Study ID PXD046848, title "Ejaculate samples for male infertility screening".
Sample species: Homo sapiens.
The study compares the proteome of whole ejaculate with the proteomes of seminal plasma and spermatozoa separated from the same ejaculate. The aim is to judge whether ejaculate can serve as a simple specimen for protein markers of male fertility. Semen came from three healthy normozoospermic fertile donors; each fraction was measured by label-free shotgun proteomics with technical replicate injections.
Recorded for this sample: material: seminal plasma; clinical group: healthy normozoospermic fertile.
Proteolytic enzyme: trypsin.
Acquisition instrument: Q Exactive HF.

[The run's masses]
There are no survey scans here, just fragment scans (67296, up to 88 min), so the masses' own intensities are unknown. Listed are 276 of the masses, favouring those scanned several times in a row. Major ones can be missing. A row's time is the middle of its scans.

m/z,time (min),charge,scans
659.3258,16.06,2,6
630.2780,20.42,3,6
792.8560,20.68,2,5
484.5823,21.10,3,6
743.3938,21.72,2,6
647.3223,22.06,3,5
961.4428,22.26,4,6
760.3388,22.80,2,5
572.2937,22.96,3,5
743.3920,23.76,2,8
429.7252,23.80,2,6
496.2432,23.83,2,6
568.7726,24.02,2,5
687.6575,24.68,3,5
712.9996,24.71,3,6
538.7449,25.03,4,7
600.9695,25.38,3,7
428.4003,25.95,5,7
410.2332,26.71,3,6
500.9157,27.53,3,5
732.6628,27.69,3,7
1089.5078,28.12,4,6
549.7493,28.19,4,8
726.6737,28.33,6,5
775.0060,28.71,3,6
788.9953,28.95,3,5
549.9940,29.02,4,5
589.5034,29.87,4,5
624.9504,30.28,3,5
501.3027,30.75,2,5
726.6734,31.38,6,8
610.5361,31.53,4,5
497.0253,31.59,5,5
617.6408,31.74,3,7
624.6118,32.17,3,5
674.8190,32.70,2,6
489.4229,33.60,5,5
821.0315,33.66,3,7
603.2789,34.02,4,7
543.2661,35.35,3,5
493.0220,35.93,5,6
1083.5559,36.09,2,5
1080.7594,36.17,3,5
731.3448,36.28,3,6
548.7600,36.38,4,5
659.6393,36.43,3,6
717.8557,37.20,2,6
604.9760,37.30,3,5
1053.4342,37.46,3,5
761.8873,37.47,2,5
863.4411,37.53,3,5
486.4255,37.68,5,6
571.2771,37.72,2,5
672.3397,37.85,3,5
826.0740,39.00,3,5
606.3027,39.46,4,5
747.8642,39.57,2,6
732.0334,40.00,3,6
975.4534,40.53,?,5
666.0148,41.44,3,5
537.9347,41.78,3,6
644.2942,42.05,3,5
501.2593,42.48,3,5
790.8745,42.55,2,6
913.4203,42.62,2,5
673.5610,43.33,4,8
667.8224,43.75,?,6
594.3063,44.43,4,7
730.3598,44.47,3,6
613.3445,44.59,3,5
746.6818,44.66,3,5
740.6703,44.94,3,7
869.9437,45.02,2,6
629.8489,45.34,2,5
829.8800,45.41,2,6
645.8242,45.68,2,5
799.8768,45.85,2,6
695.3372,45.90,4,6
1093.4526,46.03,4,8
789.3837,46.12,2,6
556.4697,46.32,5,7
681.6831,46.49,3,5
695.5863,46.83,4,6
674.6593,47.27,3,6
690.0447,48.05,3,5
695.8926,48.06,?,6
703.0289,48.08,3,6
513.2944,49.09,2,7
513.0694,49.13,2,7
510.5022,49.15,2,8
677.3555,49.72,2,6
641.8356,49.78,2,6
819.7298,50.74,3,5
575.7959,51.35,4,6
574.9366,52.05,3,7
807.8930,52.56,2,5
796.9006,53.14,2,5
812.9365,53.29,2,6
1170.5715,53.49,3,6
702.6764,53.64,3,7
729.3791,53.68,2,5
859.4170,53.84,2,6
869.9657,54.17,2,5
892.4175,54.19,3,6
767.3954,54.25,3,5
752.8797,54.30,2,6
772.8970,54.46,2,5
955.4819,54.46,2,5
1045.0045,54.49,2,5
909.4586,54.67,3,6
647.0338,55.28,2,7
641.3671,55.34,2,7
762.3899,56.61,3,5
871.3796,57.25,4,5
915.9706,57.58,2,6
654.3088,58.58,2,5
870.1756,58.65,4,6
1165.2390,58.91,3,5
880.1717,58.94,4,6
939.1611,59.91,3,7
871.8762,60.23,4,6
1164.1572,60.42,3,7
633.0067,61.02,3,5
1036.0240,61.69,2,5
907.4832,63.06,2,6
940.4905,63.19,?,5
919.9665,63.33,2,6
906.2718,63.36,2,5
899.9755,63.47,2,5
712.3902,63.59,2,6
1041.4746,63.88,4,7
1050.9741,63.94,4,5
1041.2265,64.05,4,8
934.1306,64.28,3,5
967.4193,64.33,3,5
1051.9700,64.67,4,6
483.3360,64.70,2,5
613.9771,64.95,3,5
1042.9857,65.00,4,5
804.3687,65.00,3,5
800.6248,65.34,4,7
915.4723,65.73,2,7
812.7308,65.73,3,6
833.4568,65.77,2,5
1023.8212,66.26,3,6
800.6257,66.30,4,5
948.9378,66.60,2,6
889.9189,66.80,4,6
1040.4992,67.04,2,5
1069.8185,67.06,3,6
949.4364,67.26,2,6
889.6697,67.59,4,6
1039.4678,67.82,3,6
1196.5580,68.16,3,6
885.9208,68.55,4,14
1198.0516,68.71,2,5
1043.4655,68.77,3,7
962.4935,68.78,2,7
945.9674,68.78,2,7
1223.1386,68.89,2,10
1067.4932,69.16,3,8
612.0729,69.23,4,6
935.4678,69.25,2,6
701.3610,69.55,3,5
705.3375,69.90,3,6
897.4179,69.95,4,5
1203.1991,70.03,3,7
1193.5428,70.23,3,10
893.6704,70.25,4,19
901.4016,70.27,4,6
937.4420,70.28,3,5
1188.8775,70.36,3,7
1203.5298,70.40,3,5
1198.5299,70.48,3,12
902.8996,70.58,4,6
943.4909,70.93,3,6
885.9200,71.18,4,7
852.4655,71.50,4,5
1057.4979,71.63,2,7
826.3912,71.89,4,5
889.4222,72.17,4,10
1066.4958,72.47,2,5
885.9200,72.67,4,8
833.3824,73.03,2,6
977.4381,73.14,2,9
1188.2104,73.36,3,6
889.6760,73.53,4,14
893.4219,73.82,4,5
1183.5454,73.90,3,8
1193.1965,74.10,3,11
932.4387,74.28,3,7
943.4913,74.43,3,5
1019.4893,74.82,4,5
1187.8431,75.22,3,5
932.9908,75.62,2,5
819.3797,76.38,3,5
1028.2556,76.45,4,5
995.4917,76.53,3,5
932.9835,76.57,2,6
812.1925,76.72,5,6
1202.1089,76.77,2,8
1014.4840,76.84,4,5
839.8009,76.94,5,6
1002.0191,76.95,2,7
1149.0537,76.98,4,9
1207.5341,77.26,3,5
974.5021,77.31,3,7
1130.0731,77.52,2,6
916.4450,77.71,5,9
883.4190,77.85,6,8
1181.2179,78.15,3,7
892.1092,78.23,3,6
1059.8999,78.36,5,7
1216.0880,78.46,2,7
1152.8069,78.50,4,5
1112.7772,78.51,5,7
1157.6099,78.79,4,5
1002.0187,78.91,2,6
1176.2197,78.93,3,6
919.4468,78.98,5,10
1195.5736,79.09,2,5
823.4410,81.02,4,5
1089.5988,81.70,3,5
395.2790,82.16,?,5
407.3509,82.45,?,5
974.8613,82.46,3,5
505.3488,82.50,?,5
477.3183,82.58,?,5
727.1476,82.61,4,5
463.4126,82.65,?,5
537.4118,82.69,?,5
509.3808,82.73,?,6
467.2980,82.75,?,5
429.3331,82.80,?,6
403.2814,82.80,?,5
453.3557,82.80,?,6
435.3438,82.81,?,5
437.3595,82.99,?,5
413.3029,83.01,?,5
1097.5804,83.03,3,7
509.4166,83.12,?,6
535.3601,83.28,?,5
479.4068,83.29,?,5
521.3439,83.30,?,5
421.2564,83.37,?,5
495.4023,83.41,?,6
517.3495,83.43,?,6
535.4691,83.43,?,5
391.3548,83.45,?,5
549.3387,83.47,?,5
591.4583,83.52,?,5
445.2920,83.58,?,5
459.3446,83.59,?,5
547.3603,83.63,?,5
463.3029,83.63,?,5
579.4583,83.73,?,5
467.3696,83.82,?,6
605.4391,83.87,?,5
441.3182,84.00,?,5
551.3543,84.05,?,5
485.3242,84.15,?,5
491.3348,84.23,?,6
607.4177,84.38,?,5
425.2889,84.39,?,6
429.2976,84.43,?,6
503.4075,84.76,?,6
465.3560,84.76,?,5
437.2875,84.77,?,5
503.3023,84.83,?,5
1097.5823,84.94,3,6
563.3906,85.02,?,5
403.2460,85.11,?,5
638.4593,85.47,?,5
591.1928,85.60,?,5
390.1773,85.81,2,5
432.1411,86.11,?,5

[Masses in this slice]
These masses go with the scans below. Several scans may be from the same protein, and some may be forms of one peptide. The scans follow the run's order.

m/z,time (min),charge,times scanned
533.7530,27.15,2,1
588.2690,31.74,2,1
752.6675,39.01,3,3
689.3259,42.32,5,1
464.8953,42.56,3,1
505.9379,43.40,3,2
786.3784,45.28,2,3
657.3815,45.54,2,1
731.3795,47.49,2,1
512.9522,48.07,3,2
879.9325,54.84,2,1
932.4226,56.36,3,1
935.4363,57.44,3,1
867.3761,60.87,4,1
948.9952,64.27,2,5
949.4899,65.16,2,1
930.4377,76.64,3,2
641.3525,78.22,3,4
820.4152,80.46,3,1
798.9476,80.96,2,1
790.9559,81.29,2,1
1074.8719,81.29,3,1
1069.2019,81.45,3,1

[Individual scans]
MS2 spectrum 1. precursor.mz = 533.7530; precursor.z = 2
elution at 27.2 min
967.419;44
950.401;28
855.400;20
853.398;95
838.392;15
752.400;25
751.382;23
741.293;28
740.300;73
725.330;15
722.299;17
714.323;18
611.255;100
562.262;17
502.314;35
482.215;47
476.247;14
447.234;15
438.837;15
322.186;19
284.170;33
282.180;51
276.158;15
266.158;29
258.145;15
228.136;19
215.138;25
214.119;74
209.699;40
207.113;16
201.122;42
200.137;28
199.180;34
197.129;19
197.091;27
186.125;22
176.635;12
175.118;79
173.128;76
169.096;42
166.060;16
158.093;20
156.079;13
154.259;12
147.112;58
Best match: VNLEEC[Carbamidomethyl]FR, probability 99%
Annotation:
y1: 175.118
y2: 322.186
y3: 482.215
y4: 611.255
y5: 740.300
y6: 853.398
y7: 967.419
b2: 214.119
y1-NH3: 158.093
y5-H2O: 722.299
y7-NH3: 950.401
b2-NH3: 197.091
a2: 186.125

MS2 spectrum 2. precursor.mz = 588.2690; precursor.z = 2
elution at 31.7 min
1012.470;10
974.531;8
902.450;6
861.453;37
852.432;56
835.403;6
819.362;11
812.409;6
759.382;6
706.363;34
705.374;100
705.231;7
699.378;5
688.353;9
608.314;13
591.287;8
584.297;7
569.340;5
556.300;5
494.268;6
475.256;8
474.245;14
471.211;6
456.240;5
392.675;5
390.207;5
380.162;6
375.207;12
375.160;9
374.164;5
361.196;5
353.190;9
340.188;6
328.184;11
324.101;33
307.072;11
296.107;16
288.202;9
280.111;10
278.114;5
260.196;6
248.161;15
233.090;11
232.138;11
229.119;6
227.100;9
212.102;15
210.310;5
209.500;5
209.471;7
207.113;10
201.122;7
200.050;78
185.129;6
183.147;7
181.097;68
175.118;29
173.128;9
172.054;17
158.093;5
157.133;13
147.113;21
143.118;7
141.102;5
Best match: YC[Carbamidomethyl]FPNYVGR, probability 99%
Annotation:
y1: 175.118
y2: 232.138
y4: 494.268
y5: 608.314
y6: 705.374
y6²⁺: 353.190
y7: 852.432
y8: 1012.470
b2: 324.101
y1-NH3: 158.093
y5-NH3: 591.287
y6-NH3: 688.353
y7-NH3: 835.403
a2: 296.107

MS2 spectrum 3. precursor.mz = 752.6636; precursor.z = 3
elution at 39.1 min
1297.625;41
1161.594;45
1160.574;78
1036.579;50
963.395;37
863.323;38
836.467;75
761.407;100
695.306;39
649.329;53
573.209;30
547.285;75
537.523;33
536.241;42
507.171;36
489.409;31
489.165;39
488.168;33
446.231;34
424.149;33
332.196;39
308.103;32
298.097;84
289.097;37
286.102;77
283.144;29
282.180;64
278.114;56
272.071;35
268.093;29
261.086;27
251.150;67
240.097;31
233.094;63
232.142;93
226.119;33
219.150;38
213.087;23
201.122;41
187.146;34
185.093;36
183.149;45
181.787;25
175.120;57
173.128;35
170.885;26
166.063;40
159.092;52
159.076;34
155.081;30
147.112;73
Best match: YNC[Carbamidomethyl]DFC[Carbamidomethyl]VHGNDITLTVDGR, probability 90%
Annotation:
y1: 175.120
y2: 232.142
y4: 446.231
y5: 547.285
y7: 761.407
y11: 1160.574
y12: 1297.625
y12²⁺: 649.329
b2: 278.114
b2-NH3: 261.086

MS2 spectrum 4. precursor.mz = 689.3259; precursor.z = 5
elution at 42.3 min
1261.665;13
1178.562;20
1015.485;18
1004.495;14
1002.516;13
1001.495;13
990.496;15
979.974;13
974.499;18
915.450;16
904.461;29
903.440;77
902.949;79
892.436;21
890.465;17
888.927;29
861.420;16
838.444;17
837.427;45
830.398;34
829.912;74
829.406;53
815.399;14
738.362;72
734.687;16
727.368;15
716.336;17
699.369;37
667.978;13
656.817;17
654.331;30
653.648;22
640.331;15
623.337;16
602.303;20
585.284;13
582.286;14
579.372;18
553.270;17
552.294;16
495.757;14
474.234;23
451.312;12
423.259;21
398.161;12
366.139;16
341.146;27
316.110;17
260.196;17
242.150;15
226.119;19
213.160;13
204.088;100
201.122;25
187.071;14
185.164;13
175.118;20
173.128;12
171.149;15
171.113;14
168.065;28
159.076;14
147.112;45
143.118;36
Best match: AIRPTEEGGLHVHMEFPGADGC[Carbamidomethyl]NQVDAEYLK isolated at M+2, probability 75% / AIRPTEEGGLHVHMEFPGADGC[Carbamidomethyl]N[Deamidated]QVDAEYLK isolated at M+1, probability 10%
The extra dalton could be deamidation or an isotope peak.
Annotation, taking the likeliest candidate:
y1: 147.112
y2: 260.196
y3: 423.259
y4: 552.294
y5: 623.337
y6: 738.362
y7: 837.427
b13²⁺: 699.369
b15²⁺: 829.406
b15³⁺: 553.270
b16²⁺: 902.949
b16³⁺: 602.303
b18²⁺: 979.974
b18³⁺: 653.648
b19²⁺: 1015.485
b21³⁺: 734.687
int. PGA: 226.119
int. PGAD: 341.146
b15²⁺ isotope: 829.912

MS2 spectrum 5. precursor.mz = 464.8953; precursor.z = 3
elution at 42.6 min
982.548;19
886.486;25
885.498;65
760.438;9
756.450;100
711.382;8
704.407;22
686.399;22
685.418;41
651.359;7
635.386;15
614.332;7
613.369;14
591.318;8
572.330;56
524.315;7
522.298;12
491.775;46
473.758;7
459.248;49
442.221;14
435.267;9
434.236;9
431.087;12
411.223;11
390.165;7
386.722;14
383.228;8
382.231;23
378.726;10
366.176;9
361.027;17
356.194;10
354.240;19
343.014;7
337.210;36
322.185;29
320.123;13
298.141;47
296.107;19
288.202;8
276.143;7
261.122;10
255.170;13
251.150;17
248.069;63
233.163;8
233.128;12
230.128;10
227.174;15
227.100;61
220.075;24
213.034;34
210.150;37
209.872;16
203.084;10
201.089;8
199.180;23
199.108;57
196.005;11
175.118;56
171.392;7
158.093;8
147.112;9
Best match: SC[Carbamidomethyl]YPEALLHFR, probability 99%
Annotation:
y1: 175.118
y2: 322.185
y3: 459.248
y3²⁺: 230.128
y4: 572.330
y5: 685.418
y6: 756.450
y6²⁺: 378.726
y7: 885.498
y8: 982.548
y8²⁺: 491.775
b2: 248.069
y1-NH3: 158.093
y3-NH3: 442.221
a2: 220.075
int. PE-CO: 199.108
int. LL-CO: 199.180
int. EA: 201.089
int. PE: 227.100
int. LL: 227.174
int. YP-CO: 233.128
int. LH: 251.150
int. YP: 261.122
int. PEA: 298.141
int. YPE: 390.165
int. PEAL: 411.223

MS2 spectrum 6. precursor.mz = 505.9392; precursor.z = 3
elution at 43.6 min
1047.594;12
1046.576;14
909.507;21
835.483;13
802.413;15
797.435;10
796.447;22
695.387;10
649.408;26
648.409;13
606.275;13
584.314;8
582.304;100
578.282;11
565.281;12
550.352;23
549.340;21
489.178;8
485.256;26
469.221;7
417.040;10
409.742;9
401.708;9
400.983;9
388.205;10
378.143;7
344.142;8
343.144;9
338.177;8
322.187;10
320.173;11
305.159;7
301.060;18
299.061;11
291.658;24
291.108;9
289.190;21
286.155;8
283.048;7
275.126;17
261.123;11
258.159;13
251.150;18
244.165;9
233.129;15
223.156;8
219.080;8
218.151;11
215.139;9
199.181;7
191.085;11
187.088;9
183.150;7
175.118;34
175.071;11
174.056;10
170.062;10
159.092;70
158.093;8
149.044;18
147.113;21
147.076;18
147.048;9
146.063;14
Best match: no reliable match

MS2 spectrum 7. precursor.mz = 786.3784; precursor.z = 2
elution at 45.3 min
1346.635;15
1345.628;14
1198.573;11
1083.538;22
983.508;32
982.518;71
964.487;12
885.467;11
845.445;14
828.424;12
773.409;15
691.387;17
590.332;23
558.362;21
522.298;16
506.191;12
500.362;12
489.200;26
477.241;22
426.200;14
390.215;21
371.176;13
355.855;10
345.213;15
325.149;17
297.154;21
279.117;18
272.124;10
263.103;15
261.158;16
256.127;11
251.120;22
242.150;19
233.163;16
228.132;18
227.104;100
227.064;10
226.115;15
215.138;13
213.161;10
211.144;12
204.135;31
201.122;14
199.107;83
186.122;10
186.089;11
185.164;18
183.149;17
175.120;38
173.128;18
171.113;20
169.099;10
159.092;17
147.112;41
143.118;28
Best match: PEFDTPGHTLSWGK, probability 99%
Annotation:
y1: 147.112
y2: 204.135
y3: 390.215
y4: 477.241
y5: 590.332
y6: 691.387
y7: 828.424
y8: 885.467
y9: 982.518
y10: 1083.538
y11: 1198.573
y12: 1345.628
b2: 227.104
b4: 489.200
y2-H2O: 186.122
y9-H2O: 964.487
a2: 199.107
int. LS-CO: 173.128
int. LS: 201.122
int. TL: 215.138
int. FD: 263.103
imm. W: 159.092
y12 isotope: 1346.635

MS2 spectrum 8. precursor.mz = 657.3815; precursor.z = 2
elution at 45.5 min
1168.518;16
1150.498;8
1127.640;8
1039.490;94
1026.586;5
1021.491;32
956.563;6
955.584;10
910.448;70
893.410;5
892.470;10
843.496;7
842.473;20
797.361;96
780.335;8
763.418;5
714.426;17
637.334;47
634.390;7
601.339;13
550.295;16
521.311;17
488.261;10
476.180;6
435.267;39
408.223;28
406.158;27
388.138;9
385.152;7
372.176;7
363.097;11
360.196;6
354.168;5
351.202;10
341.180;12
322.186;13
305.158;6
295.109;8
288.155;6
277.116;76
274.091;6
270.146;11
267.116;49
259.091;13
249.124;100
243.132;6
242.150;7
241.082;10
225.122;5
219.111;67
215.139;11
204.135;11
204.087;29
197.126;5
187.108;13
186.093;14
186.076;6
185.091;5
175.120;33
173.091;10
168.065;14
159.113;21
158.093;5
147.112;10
Best match: SVTALQLLQANR, probability 99%
Annotation:
y1: 175.120
y3: 360.196
y4: 488.261
y5: 601.339
y6: 714.426
y7: 842.473
y8: 955.584
y9: 1026.586
y10: 1127.640
b2: 187.108
b3: 288.155
y1-NH3: 158.093
b3-H2O: 270.146
b4-H2O: 341.180
a2: 159.113

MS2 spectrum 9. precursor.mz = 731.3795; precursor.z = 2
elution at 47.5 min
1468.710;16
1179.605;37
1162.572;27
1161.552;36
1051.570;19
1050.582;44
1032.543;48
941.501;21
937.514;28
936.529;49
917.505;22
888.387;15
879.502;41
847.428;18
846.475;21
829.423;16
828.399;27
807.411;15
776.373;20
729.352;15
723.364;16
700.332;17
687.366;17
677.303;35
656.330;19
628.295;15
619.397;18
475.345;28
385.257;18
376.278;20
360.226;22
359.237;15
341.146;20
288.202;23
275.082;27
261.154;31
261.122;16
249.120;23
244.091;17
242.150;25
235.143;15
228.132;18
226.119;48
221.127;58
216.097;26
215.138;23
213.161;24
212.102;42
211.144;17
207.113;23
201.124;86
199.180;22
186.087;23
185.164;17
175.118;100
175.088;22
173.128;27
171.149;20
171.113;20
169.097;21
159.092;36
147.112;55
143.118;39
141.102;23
Best match: APNENGPYFLALR, probability 99%
Annotation:
y1: 175.118
y2: 288.202
y3: 359.237
y5: 619.397
y7: 879.502
y8: 936.529
y9: 1050.582
y10: 1179.605
b2: 169.097
y10-NH3: 1162.572
a2: 141.102
int. PNE: 341.146

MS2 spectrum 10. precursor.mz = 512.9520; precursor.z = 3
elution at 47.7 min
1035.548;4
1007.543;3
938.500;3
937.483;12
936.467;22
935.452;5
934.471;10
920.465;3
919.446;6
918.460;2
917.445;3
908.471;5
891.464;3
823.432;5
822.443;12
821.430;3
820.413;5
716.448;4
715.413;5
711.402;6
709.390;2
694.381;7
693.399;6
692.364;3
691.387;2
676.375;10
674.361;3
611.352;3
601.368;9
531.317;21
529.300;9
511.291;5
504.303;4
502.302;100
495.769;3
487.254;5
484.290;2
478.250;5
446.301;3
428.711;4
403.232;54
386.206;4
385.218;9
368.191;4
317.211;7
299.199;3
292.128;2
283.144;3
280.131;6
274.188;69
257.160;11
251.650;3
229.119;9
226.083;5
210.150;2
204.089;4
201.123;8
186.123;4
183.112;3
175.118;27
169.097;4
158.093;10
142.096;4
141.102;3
Best match: AISTKVMNSAVMRK isolated at M+1, probability 60%
Annotation:
y6: 691.387
y8: 936.467
y9: 1035.548
y12²⁺: 676.375
y6-NH3: 674.361
y8-H2O: 918.460
y8-NH3: 919.446

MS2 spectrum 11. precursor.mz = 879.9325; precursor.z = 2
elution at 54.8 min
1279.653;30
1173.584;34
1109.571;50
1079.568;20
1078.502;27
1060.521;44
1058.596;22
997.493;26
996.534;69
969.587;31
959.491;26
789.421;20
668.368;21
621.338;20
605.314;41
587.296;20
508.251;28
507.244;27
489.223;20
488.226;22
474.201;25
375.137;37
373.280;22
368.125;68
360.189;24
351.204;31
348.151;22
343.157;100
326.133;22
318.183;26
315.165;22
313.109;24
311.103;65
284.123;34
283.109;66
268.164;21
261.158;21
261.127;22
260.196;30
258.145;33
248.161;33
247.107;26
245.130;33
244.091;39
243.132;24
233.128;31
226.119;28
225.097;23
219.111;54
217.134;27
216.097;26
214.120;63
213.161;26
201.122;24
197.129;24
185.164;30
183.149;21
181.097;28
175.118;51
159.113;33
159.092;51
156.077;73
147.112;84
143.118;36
Best match: no reliable match

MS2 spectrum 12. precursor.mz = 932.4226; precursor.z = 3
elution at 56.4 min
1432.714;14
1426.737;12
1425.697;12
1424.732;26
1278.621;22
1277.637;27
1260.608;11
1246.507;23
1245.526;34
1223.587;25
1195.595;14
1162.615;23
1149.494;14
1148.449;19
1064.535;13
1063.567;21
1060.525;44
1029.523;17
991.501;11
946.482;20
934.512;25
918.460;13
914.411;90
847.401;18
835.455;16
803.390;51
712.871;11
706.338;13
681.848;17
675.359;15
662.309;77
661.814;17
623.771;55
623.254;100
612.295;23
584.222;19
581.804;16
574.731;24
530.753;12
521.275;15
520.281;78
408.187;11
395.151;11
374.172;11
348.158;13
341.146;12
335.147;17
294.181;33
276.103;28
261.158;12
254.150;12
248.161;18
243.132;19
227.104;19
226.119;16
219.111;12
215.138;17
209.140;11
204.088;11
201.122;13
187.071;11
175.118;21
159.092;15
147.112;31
Best match: AGQGSLYSLEATLEEPPC[Carbamidomethyl]NDPMVC[Carbamidomethyl]R isolated at M+1, probability 60%
Annotation:
y1: 175.118
y2: 335.147
y5: 662.309
y9: 1148.449
y9²⁺: 574.731
y10: 1245.526
y10²⁺: 623.254

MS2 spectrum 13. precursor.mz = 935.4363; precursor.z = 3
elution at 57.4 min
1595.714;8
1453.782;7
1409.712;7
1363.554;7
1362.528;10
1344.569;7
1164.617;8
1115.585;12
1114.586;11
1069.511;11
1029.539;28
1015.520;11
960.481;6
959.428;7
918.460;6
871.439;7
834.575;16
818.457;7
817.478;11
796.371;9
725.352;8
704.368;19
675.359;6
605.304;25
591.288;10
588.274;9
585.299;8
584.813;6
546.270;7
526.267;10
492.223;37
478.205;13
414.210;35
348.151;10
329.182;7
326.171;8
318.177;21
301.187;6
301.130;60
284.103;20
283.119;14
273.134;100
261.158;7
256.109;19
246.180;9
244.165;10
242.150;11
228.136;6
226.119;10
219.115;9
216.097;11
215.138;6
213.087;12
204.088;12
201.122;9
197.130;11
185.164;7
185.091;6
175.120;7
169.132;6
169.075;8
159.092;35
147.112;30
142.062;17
Best match: NWISQLQMHAYC[Carbamidomethyl]ENPDIVLC[Propionamide]GNK, probability 40%
Annotation:
y1: 147.112
y2: 261.158
y3: 318.177
y4: 492.223
y5: 605.304
y6: 704.368
y9: 1029.539
y13: 1595.714
b2: 301.130
b3: 414.210
y5-NH3: 588.274
y16-NH3²⁺: 959.428
b2-H2O: 283.119
b2-NH3: 284.103
b6-NH3: 725.352
a2: 273.134
int. PD-CO: 185.091
int. IS: 201.122
int. PD: 213.087
int. SQ: 216.097
int. QL: 242.150
int. PDI: 326.171
int. ISQ: 329.182
imm. W: 159.092

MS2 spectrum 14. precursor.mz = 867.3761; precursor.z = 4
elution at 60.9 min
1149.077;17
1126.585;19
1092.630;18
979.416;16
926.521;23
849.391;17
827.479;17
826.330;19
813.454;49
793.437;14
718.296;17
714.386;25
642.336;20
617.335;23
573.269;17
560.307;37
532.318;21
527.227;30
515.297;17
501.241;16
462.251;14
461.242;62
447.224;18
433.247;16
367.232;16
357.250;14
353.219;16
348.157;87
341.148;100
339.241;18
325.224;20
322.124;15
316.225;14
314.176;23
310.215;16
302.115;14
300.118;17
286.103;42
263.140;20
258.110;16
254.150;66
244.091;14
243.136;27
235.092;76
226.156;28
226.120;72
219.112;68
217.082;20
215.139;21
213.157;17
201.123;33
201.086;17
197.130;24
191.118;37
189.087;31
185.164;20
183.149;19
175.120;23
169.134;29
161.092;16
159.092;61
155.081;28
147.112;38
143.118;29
Best match: unidentified

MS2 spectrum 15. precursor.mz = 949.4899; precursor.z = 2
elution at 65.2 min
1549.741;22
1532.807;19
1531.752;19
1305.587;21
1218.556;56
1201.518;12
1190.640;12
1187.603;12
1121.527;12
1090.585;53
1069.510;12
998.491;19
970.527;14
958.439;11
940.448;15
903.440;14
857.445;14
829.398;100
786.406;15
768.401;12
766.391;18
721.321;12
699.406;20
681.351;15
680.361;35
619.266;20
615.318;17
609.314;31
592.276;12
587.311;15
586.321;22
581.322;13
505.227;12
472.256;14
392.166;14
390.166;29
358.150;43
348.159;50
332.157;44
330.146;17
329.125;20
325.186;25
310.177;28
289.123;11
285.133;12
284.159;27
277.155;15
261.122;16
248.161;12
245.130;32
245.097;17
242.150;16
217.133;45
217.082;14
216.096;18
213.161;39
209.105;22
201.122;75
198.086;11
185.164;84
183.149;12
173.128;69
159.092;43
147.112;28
Best match: IVDTDYSSFAVLYIYK isolated at M+1, probability 70%
Annotation:
y1: 147.112
y2: 310.177
y4: 586.321
y5: 699.406
y10: 1190.640
b2: 213.161
y10-NH3²⁺: 587.311
a2: 185.164

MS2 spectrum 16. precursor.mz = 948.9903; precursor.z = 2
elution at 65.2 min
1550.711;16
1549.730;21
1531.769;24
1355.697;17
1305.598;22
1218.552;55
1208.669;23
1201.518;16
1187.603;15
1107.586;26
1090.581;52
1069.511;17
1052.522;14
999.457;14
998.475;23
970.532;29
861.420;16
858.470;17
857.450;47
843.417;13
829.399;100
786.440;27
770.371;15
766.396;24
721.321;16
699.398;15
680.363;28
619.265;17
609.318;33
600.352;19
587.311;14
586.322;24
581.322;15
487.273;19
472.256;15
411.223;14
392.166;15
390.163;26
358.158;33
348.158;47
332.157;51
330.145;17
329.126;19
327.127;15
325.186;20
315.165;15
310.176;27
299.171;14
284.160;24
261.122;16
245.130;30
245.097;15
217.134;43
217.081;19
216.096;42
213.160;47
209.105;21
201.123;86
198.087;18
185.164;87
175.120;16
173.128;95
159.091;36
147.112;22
Best match: IVDTDYSSFAVLYIYK, probability 90%
Annotation:
y1: 147.112
y2: 310.176
y4: 586.322
y5: 699.398
b2: 213.160
y10-NH3²⁺: 587.311
b4-H2O: 411.223
a2: 185.164

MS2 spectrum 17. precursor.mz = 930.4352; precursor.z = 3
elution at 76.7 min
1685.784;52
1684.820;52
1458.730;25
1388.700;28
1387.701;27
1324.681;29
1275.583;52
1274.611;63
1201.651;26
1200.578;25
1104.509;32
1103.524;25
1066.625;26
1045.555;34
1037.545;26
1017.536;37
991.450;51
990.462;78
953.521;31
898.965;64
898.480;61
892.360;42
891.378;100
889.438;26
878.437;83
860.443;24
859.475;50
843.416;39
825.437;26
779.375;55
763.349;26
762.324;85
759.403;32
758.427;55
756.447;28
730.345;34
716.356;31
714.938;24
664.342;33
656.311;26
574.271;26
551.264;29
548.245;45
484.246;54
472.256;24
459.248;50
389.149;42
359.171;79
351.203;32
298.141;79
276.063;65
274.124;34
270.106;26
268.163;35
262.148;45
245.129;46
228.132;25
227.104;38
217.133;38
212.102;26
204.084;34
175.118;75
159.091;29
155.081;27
Best match: IC[Carbamidomethyl]DPGLTAFEPEALGN[Deamidated]LVEGMDFHR, probability 75% / IC[Carbamidomethyl]DPGLTAFEPEALGNLVEGMDFHR isolated at M+1, probability 10%
The extra dalton could be deamidation or an isotope peak.
Annotation, taking the likeliest candidate:
y1: 175.118
y3: 459.248
y4: 574.271
y6: 762.324
y7: 891.378
y8: 990.462
y9: 1103.524
y11: 1275.583
y13²⁺: 730.345
y15: 1685.784
y15²⁺: 843.416
b2: 274.124
b3: 389.149
b6: 656.311
b10: 1104.509
int. DPG: 270.106
int. PEA: 298.141

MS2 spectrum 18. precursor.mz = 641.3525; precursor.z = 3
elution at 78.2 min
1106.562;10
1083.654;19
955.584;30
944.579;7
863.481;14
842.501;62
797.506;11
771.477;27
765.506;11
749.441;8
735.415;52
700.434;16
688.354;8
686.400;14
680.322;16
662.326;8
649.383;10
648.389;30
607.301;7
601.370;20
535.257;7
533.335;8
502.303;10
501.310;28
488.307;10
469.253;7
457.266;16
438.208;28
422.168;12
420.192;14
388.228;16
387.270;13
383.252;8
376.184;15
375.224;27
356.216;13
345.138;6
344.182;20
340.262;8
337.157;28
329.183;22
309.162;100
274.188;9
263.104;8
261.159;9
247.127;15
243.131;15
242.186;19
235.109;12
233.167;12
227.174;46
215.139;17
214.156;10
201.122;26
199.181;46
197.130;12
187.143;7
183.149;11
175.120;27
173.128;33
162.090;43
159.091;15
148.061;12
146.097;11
Best match: LLLFDLTNEQSFLNVR, probability 99%
Annotation:
y1: 175.120
y2: 274.188
y3: 388.228
y4: 501.310
y5: 648.389
y6: 735.415
y7: 863.481
y9: 1106.562
b2: 227.174
b3: 340.262
a2: 199.181
int. LTN: 329.183

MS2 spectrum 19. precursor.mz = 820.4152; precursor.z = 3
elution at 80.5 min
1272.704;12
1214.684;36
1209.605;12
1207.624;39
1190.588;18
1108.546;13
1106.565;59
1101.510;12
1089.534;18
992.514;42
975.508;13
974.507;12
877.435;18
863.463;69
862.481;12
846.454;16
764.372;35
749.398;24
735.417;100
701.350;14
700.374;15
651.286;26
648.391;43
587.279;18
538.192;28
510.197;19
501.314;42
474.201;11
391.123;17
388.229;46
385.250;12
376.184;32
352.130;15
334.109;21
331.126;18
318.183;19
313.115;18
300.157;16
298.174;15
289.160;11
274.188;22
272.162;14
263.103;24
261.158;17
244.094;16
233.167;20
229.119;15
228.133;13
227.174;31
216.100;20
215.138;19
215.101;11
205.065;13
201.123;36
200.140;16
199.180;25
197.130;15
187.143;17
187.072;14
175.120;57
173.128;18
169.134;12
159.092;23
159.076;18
Against scan 18, the neutral mass is about 537.19 Da heavier. The peaks in common include scan 18's y1, y2, y3, y4, y5, y6, y7 and y9. Moved by the same mass: that scan's b2 to 764.372 (b7 here), b3 to 877.435 (b8 here).
Best match: DAM[Oxidation]GFLLLFDLTNEQSFLNVR, probability 99%
Annotation:
y1: 175.120
y2: 274.188
y3: 388.229
y4: 501.314
y5: 648.391
y6: 735.417
y7: 863.463
y8: 992.514
y9: 1106.565
y10: 1207.624
b2: 187.072
b3: 334.109
b4: 391.123
b5: 538.192
b6: 651.286
b7: 764.372
b8: 877.435
y7-NH3: 846.454
y8-H2O: 974.507
y8-NH3: 975.508
y9-NH3: 1089.534
y10-NH3: 1190.588
b5-CH4SO: 474.201
a2: 159.076
int. LT-CO: 187.143
int. LT-H2O: 197.130
int. LL-CO: 199.180
int. LN-CO: 200.140
int. DL-CO: 201.123
int. M[Oxidation]G: 205.065
int. LT: 215.138
int. TN: 216.100
int. LL: 227.174
int. LN: 228.133
int. DL: 229.119
int. FL-CO: 233.167
int. NE: 244.094
int. FL: 261.158
int. FD: 263.103
int. GFL: 318.183
int. M[Oxidation]GF: 352.130

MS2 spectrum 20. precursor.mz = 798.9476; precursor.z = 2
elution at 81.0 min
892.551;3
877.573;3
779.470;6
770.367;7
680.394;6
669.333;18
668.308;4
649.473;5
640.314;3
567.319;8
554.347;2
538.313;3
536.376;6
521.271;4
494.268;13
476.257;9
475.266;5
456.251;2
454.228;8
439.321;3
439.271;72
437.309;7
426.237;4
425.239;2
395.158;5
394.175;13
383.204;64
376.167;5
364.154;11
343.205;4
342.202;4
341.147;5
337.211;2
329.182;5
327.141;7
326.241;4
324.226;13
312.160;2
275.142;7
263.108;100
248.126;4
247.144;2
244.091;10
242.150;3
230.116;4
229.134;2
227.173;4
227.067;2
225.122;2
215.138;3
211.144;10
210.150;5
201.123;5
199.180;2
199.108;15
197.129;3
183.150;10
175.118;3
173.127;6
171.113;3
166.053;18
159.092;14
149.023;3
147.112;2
Best match: DQPIILVLLDITPM[Oxidation], probability 95%
Annotation:
y1: 166.053
y2: 263.108
y3: 364.154
b2: 244.091
b3: 341.147
b4: 454.228
b5: 567.319
b6: 680.394
b7: 779.470
b8: 892.551
y2-CH4SO: 199.108
b2-NH3: 227.067
a4: 426.237
int. LLD: 342.202
int. PIIL: 437.309

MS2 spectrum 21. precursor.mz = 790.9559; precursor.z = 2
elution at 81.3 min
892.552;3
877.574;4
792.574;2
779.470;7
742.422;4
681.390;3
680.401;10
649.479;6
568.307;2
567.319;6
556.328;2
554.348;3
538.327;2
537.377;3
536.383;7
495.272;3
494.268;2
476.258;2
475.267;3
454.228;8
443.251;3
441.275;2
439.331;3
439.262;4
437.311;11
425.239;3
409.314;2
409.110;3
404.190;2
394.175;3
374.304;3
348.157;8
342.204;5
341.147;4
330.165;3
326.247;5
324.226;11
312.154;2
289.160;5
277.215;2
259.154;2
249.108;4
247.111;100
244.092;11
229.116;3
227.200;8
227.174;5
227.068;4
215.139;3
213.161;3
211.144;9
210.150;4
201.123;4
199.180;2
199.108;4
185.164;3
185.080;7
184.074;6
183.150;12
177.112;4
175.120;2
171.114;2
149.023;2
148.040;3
Against scan 20, this peptide measures about 15.98 Da lighter. Recurring here: scan 20's b2, b3, b4, b5, b6, b7 and b8.
Best match: DQPIILVLLDITPM, probability 99%
Annotation:
y2: 247.111
y3: 348.157
b2: 244.092
b3: 341.147
b4: 454.228
b5: 567.319
b6: 680.401
b7: 779.470
b8: 892.552
b2-NH3: 227.068
int. TP-CO: 171.114
int. PI-CO: 183.150
int. LV-CO: 185.164
int. TP: 199.108
int. II-CO: 199.180
int. PI: 211.144
int. LV: 213.161
int. IT: 215.139
int. II: 227.174
int. DIT-H2O: 312.154
int. PII: 324.226
int. ILV: 326.247
int. DIT: 330.165
int. LLD: 342.204
int. PIIL: 437.311
int. IILV: 439.331
int. VLLD: 441.275
int. LDIT: 443.251
int. PIILV: 536.383

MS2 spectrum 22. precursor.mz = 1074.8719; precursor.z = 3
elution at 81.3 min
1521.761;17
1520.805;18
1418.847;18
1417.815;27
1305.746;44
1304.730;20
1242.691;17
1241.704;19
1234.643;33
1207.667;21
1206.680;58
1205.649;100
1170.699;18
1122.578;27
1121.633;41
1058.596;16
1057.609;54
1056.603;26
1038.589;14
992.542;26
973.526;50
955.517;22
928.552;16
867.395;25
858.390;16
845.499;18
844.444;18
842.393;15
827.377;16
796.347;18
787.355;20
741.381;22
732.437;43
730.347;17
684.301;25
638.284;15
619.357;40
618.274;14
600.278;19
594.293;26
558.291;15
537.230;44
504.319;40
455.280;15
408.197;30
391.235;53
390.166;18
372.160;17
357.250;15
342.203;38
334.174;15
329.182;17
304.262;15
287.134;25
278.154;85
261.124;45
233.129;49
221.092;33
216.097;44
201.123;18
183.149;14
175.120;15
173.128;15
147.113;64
Best match: YGIPYFETSAANGTNISQAIEM[Oxidation]LLDLIMK isolated at M+3, probability 50% / YGIPYFETSAAN[Deamidated]GTNISQAIEM[Oxidation]LLDLIMK isolated at M+2, probability 35% / YGIPYFETSAANGTN[Deamidated]ISQAIEM[Oxidation]LLDLIMK isolated at M+2, probability 5%
The extra dalton could be deamidation or an isotope peak.
Annotation, taking the likeliest candidate:
y1: 147.113
y2: 278.154
y3: 391.235
y4: 504.319
y5: 619.357
y6: 732.437
y8: 992.542
y13: 1520.805
b2: 221.092
b3: 334.174
b5: 594.293
y2-NH3: 261.124
y8-CH4SO: 928.552
int. SQA: 287.134
int. TNI: 329.182
int. LLD: 342.203
int. PYFET: 638.284

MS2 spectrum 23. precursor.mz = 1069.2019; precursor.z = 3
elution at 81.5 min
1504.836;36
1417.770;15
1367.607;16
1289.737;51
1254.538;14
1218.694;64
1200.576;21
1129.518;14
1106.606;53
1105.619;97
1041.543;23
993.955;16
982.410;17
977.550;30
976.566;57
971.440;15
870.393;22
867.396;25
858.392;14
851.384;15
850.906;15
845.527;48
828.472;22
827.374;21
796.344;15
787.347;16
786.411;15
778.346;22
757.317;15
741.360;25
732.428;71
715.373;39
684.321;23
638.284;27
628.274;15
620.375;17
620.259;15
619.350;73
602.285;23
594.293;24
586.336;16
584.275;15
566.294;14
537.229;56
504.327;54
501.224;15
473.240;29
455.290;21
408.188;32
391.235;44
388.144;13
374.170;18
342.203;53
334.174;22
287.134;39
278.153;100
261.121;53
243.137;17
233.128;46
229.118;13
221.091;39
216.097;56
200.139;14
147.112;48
Best match: YGIPYFETSAAN[Deamidated]GTNISQAIEMLLDLIMK isolated at M+1, probability 75% / YGIPYFETSAANGTN[Deamidated]ISQAIEMLLDLIMK isolated at M+1, probability 15%
Annotation, taking the likeliest candidate:
y1: 147.112
y2: 278.153
y3: 391.235
y4: 504.327
y5: 619.350
y6: 732.428
y7: 845.527
y8: 976.566
y9: 1105.619
y10: 1218.694
y11: 1289.737
y12: 1417.770
y13: 1504.836
b2: 221.091
b3: 334.174
b5: 594.293
b6: 741.360
b7: 870.393
b8: 971.440
b10: 1129.518
b11: 1200.576
a5: 566.294
int. TN: 216.097
int. LD: 229.118
int. PY-CO: 233.128
int. PY: 261.121
int. SQA: 287.134
int. LLD: 342.203
int. N[Deamidated]GTN: 388.144
int. LLDL: 455.290
int. MLLD: 473.240
int. PYFET: 638.284

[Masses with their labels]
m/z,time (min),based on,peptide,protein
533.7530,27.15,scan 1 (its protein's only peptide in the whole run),VNLEEC[Carbamidomethyl]FR,"DSC3, a contaminant (rests on one peptide)"
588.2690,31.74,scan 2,YC[Carbamidomethyl]FPNYVGR,ACTR1A (or a close relative)
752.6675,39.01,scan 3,YNC[Carbamidomethyl]DFC[Carbamidomethyl]VHGNDITLTVDGR,PCYT2
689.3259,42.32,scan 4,AIRPTEEGGLHVHMEFPGADGC[Carbamidomethyl]NQVDAEYLK isolated at M+2 (uncertain),LCN15
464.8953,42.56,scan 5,SC[Carbamidomethyl]YPEALLHFR,LGMN
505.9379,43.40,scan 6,unlabelled,-
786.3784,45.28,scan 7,PEFDTPGHTLSWGK,HEXB
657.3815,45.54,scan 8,SVTALQLLQANR,VAT1
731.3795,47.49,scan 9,APNENGPYFLALR,PLA2G15
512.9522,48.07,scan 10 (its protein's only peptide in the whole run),AISTKVMNSAVMRK isolated at M+1 (uncertain),"CDC7, if the peptide is right (rests on one peptide)"
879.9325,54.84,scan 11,unlabelled,-
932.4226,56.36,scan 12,AGQGSLYSLEATLEEPPC[Carbamidomethyl]NDPMVC[Carbamidomethyl]R isolated at M+1 (uncertain),"CTSF, if the peptide is right"
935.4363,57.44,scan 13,NWISQLQMHAYC[Carbamidomethyl]ENPDIVLC[Propionamide]GNK (only a guess),"RAB27A, if the peptide is right"
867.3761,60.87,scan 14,unlabelled,-
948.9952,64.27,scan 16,IVDTDYSSFAVLYIYK,LCN15
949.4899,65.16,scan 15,IVDTDYSSFAVLYIYK isolated at M+1 (uncertain),"LCN15, if the peptide is right"
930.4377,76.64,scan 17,IC[Carbamidomethyl]DPGLTAFEPEALGN[Deamidated]LVEGMDFHR (uncertain),CAMK2D
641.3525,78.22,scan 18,LLLFDLTNEQSFLNVR,RAB27A
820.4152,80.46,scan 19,DAM[Oxidation]GFLLLFDLTNEQSFLNVR,RAB27A
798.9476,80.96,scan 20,DQPIILVLLDITPM[Oxidation],MDH1
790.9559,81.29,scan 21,DQPIILVLLDITPM,MDH1
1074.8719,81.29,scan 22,YGIPYFETSAANGTNISQAIEM[Oxidation]LLDLIMK isolated at M+3 (uncertain),RAB27A
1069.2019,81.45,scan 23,YGIPYFETSAAN[Deamidated]GTNISQAIEMLLDLIMK isolated at M+1 (uncertain),RAB27A

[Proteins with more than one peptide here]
- Scans 4 and 16: 2 peptides of Lipocalin-15 (LCN15, Q6UWW0). These scans cover residues 62-92 and 111-126 of its 184 residues. Scan 15 may belong here too.
- Scans 18, 19, 22 and 23: 3 peptides of Ras-related protein Rab-27A (RAB27A, P51159). These scans cover residues 91-111 and 155-183 of its 221 residues. Scan 13 may belong here too.